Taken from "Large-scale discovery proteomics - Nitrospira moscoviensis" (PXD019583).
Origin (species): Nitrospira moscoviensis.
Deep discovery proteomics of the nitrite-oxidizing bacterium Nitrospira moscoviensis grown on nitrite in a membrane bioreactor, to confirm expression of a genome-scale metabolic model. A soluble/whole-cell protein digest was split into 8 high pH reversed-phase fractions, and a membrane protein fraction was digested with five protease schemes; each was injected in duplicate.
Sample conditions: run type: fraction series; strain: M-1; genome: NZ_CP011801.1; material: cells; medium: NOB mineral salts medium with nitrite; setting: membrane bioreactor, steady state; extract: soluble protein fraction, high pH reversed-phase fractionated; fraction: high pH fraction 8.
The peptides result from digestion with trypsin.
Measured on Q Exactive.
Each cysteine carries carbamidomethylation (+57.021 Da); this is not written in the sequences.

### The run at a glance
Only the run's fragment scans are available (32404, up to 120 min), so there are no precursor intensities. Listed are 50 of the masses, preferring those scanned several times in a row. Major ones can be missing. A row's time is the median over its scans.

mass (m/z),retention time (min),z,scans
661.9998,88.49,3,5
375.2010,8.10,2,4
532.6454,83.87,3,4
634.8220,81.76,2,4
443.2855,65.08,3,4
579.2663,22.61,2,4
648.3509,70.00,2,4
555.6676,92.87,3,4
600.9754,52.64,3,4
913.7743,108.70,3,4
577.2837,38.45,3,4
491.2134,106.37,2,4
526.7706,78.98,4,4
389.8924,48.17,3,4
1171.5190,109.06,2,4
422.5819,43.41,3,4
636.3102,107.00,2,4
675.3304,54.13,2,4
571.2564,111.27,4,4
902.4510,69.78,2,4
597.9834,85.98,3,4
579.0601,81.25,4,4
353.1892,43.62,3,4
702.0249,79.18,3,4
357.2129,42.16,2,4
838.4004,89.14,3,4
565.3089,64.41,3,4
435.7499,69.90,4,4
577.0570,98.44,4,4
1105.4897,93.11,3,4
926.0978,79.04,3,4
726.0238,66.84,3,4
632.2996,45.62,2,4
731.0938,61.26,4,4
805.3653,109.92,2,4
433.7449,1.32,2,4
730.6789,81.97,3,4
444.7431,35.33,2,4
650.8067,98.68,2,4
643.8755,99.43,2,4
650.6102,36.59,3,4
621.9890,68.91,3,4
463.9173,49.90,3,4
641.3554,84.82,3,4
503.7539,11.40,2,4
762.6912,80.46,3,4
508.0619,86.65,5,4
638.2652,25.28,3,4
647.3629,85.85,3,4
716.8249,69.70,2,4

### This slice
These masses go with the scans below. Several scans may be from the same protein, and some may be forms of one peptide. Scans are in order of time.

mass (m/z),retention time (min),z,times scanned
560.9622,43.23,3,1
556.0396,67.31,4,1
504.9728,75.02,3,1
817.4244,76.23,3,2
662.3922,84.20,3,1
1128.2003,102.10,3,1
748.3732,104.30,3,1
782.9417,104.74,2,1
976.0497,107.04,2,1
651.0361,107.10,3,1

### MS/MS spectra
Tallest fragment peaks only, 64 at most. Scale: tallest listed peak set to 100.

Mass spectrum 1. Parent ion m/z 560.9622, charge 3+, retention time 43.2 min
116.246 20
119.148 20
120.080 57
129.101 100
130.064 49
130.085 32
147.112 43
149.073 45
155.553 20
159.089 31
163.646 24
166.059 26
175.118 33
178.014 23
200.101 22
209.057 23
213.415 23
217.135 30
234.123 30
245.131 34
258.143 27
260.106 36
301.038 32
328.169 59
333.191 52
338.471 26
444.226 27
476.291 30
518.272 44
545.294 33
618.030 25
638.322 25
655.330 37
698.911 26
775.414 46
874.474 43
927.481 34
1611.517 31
Proposed sequence: MQGPRPFLVHGQWK (very high, 99%)
Matched peaks:
129.101 → y1-H2O
328.169 → y5 2+
120.080 → immonium F
333.191 → y2
775.414 → y13 2+
518.272 → y4
147.112 → y1
655.330 → y5
260.106 → b2
927.481 → b8
130.085 → y1-NH3
159.089 → immonium W
444.226 → y3-NH3

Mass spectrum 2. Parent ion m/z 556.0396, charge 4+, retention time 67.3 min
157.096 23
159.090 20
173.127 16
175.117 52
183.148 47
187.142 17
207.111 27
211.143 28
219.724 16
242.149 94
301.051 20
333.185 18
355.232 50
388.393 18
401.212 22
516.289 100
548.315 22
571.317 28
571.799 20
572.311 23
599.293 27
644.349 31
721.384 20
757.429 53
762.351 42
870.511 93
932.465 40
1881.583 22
Proposed sequence: YGDVHPILPSPLGLYHEGTR (high, 90%)
Matched peaks:
175.117 → y1
762.351 → y6
932.465 → y8
599.293 → y5
571.799 → y10 2+
721.384 → b14-H2O 2+
333.185 → y3
Likely interfering peptide: LQLLQPFPR, charge 2, m/z 556.33; its peaks: b2 242.149, b3 355.232, y4 516.289, y5 644.349, y6 757.429, y7 870.511

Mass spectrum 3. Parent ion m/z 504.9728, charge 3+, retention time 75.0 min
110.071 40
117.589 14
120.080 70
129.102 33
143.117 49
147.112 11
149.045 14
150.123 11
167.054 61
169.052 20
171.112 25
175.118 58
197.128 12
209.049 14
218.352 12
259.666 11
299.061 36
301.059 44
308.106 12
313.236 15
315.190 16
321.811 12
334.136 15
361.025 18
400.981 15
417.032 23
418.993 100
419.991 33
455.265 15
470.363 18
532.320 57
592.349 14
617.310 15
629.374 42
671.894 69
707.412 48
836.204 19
Proposed sequence: VAFTRPVLPPFLR (high, 90%)
Matched peaks:
120.080 → immonium F
671.894 → y11 2+
175.118 → y1
532.320 → y4
143.117 → a2
707.412 → y12 2+
629.374 → y5
171.112 → b2
315.190 → y5 2+
455.265 → int(LPPF)

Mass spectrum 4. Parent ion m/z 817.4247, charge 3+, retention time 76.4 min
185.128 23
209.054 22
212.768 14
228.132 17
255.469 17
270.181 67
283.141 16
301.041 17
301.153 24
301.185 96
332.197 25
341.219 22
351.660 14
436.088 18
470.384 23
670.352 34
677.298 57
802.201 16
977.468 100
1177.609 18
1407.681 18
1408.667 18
Proposed sequence: GVLAFLAATQATETVPHQDAQPGK (high, 90%)
Matched peaks:
977.468 → y9
301.185 → y3
270.181 → b3
677.298 → int(PHQDAQ)
332.197 → int(LAF)
185.128 → int(LA)
341.219 → b4
1177.609 → y11
1407.681 → y13
283.141 → int(QPG)

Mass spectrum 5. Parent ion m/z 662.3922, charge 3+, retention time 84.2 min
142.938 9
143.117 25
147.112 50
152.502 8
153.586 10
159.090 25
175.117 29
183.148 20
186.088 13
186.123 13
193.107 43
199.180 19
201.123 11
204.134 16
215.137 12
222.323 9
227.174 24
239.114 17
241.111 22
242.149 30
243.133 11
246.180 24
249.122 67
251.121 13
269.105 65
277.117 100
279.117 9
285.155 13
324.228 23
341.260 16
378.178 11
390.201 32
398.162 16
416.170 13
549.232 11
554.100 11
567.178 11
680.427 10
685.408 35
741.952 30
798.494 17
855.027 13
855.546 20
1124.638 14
Proposed sequence: FELLIGSQRPLLLSATVK (high, 90%)
Matched peaks:
277.117 → b2
249.122 → a2
147.112 → y1
685.408 → y13 2+
390.201 → b3
741.952 → y14 2+
246.180 → y2
324.228 → int(PLL)
798.494 → y15 2+
855.027 → y16 2+
201.123 → y4-NH3 2+

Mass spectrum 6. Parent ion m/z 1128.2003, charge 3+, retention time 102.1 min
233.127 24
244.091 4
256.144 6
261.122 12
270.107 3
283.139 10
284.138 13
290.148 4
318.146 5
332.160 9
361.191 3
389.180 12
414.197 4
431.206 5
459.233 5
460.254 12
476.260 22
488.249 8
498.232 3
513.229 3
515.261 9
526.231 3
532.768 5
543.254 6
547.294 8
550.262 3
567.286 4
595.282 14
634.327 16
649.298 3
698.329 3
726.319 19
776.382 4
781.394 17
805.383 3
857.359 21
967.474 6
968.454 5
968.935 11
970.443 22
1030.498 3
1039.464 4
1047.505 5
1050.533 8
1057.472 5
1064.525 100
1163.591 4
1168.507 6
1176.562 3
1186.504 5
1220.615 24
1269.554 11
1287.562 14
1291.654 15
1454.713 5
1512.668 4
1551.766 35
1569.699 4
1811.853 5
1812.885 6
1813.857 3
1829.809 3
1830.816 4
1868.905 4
Proposed sequence: SAADLHMMISETPQGPYPYAGVPWFSAPFGR selected as M+2 (very high, 99%)
Matched peaks:
1064.525 → y9
1551.766 → y14
1220.615 → y11
233.127 → int(PY-CO)
970.443 → b9
476.260 → y4
857.359 → b8
726.319 → b7
781.394 → y7
634.327 → y6
1291.654 → y12
1287.562 → b12
595.282 → b6
284.138 → int(PW)
261.122 → int(PY)
389.180 → int(PYAG)
1269.554 → b12-H2O
283.139 → int(PQG)
332.160 → int(MIS)
488.249 → int(PYAGV)
547.294 → y5
543.254 → int(PQGPY)
1168.507 → b11-H2O
256.144 → int(PW-CO)
967.474 → y8
1186.504 → b11
1454.713 → y13
532.768 → y9 2+
1047.505 → y19 2+
459.233 → y4-NH3
318.146 → int(GPY)
431.206 → int(PWF)
1057.472 → b10
1163.591 → y10
1512.668 → b14
567.286 → a6
1868.905 → y17
776.382 → y14 2+
1569.699 → b15
1830.816 → b17 M+1
1039.464 → b10-H2O
513.229 → int(LHMM)
1829.809 → b17
649.298 → int(PYPYAG)
698.329 → a7

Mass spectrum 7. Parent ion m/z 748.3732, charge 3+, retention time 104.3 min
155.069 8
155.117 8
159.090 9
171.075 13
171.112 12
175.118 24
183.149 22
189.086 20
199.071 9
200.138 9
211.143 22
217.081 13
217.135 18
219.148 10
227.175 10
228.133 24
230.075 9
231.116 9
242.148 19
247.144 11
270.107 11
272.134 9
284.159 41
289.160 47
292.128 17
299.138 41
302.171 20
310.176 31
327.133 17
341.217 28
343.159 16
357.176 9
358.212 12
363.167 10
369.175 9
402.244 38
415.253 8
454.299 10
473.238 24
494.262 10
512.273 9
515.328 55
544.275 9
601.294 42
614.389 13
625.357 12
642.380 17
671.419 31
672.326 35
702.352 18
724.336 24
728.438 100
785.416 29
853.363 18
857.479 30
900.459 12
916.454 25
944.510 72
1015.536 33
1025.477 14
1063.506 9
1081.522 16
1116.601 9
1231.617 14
Proposed sequence: YYGTVDATPLFVMLAGAYYK (very high, 99%)
Matched peaks:
601.294 → y5
299.138 → a2
672.326 → y6
1015.536 → y9
310.176 → y2
785.416 → y7
916.454 → y8
473.238 → y3
242.148 → int(LAG)
853.363 → b8-H2O
327.133 → b2
292.128 → int(GAY)
1081.522 → b10
358.212 → int(PLF)
363.167 → int(AGAY)
544.275 → y4
1063.506 → b10-H2O

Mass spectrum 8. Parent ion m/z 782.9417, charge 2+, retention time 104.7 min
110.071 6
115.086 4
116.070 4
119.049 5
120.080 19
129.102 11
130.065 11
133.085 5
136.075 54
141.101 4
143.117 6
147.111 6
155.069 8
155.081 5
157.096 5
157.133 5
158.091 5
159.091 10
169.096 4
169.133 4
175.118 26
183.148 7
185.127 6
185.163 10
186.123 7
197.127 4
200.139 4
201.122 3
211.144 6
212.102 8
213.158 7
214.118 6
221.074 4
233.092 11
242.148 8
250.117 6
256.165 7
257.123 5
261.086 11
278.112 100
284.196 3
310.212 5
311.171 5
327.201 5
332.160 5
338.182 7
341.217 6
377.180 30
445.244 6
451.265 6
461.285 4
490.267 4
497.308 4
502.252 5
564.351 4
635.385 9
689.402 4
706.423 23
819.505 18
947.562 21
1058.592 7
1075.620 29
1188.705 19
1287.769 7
Proposed sequence: YNVLQQIAALLYR (very high, 99%)
Matched peaks:
278.112 → b2
136.075 → immonium Y
377.180 → b3
1075.620 → y9
175.118 → y1
706.423 → y6
947.562 → y8
1188.705 → y10
819.505 → y7
261.086 → b2-NH3
185.163 → int(VL-CO)
635.385 → y5
242.148 → int(LQ)
1287.769 → y11
186.123 → int(NV-CO)
338.182 → y2
256.165 → int(IAA)
213.158 → int(VL)
1058.592 → y9-NH3
185.127 → int(IA)
214.118 → int(NV)
341.217 → int(VLQ)
451.265 → y3
250.117 → a2
257.123 → int(QQ)
157.133 → int(IA-CO)
327.201 → int(NVL)
158.091 → y1-NH3
564.351 → y4
490.267 → b4
689.402 → y6-NH3

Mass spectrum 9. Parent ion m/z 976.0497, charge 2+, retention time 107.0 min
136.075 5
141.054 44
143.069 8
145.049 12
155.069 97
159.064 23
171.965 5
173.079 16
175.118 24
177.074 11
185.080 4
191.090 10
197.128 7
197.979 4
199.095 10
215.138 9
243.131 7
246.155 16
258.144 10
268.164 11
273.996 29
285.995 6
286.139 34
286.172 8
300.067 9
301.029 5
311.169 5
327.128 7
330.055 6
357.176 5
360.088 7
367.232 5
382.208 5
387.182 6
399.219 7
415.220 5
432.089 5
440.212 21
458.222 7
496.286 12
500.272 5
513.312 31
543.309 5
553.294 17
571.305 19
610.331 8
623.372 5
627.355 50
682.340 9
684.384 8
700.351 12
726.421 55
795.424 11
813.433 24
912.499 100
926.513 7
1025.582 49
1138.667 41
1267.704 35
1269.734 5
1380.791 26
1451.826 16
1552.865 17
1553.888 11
Proposed sequence: DGIITALELLWVNPAVAR (very high, 99%)
Matched peaks:
912.499 → y8
726.421 → y7
627.355 → y6
1025.582 → y9
1138.667 → y10
1267.704 → y11
286.139 → b3
513.312 → y5
1380.791 → y12
813.433 → b8
175.118 → y1
571.305 → b6
1552.865 → y14
553.294 → b6-H2O
1451.826 → y13
246.155 → y2
496.286 → y5-NH3
268.164 → int(PAV)
795.424 → b8-H2O
258.144 → a3
215.138 → int(IT)
610.331 → y6-NH3
684.384 → b7
926.513 → b9
197.128 → int(IT-H2O)
399.219 → b4
243.131 → int(LE)
382.208 → int(VNPA)
500.272 → b5
311.169 → int(VNP)
543.309 → a6

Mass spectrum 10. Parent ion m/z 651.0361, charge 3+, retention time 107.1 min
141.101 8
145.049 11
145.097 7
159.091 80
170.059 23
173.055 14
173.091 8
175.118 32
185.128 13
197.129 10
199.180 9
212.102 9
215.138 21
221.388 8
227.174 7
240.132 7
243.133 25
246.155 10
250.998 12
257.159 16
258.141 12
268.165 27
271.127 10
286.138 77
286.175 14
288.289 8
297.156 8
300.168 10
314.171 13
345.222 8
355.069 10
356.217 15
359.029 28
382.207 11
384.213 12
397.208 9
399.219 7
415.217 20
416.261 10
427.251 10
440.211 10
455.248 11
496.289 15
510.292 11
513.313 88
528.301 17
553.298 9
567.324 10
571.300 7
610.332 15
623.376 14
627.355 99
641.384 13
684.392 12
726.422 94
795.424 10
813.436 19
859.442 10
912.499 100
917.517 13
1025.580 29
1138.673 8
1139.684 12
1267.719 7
The same neutral mass as scan 9, in a different charge state and at about the same time. Recurring here: that scan's y2, y5, y6, y7, y8, y9, y10 and y11.
Proposed sequence: DGIITALELLWVNPAVAR (very high, 99%)
Matched peaks:
912.499 → y8
627.355 → y6
726.422 → y7
513.313 → y5
159.091 → immonium W
286.138 → b3
175.118 → y1
1025.580 → y9
268.165 → int(PAV)
243.133 → int(LE)
215.138 → int(IT)
415.217 → int(TALE)
813.436 → b8
257.159 → y5 2+
496.289 → y5-NH3
356.217 → int(LEL)
610.332 → y6-NH3
286.175 → int(ITA)
173.055 → b2
185.128 → int(AL)
314.171 → int(ALE)
684.392 → b7
258.141 → a3
382.207 → int(VNPA)
427.251 → int(ALEL)
246.155 → y2
795.424 → b8-H2O
197.129 → int(IT-H2O)
416.261 → y4
300.168 → int(LW)
553.298 → b6-H2O
212.102 → int(NP)
199.180 → int(II-CO)
173.091 → int(TA)
345.222 → y3
1138.673 → y10
399.219 → b4
145.097 → int(TA-CO)
571.300 → b6
227.174 → int(II)
1267.719 → y11

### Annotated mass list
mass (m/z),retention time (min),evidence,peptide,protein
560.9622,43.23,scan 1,MQGPRPFLVHGQWK,NAD-dependent aldehyde dehydrogenase (A0A0K2GIB6)
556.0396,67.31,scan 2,YGDVHPILPSPLGLYHEGTR,"Putative Amylo-alpha-1,6-glucosidase (A0A0K2GEB6)"
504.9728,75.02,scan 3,VAFTRPVLPPFLR,"Putative Amylo-alpha-1,6-glucosidase (A0A0K2GEB6)"
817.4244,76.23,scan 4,GVLAFLAATQATETVPHQDAQPGK,"Putative Amylo-alpha-1,6-glucosidase (A0A0K2GEB6)"
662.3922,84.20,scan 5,FELLIGSQRPLLLSATVK,"Putative Amylo-alpha-1,6-glucosidase (A0A0K2GEB6)"
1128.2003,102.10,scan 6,SAADLHMMISETPQGPYPYAGVPWFSAPFGR selected as M+2,"Putative Amylo-alpha-1,6-glucosidase (A0A0K2GEB6)"
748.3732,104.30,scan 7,YYGTVDATPLFVMLAGAYYK,"Putative Amylo-alpha-1,6-glucosidase (A0A0K2GEB6)"
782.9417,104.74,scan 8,YNVLQQIAALLYR,NAD-dependent aldehyde dehydrogenase (A0A0K2GIB6)
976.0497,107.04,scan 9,DGIITALELLWVNPAVAR,"Putative Amylo-alpha-1,6-glucosidase (A0A0K2GEB6)"
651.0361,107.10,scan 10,DGIITALELLWVNPAVAR,"Putative Amylo-alpha-1,6-glucosidase (A0A0K2GEB6)"

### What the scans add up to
- Scans 1 and 8: 2 peptides of NAD-dependent aldehyde dehydrogenase (NITMOv2_4299, A0A0K2GIB6). These scans cover residues 1-14 and 65-77 of its 480 residues.
- Scans 2, 3, 4, 5, 6, 7, 9 and 10: 7 peptides of Putative Amylo-alpha-1,6-glucosidase (NITMOv2_2514, A0A0K2GEB6). These scans cover residues 39-58, 63-80, 272-344, 365-384 and 668-680 of its 722 residues.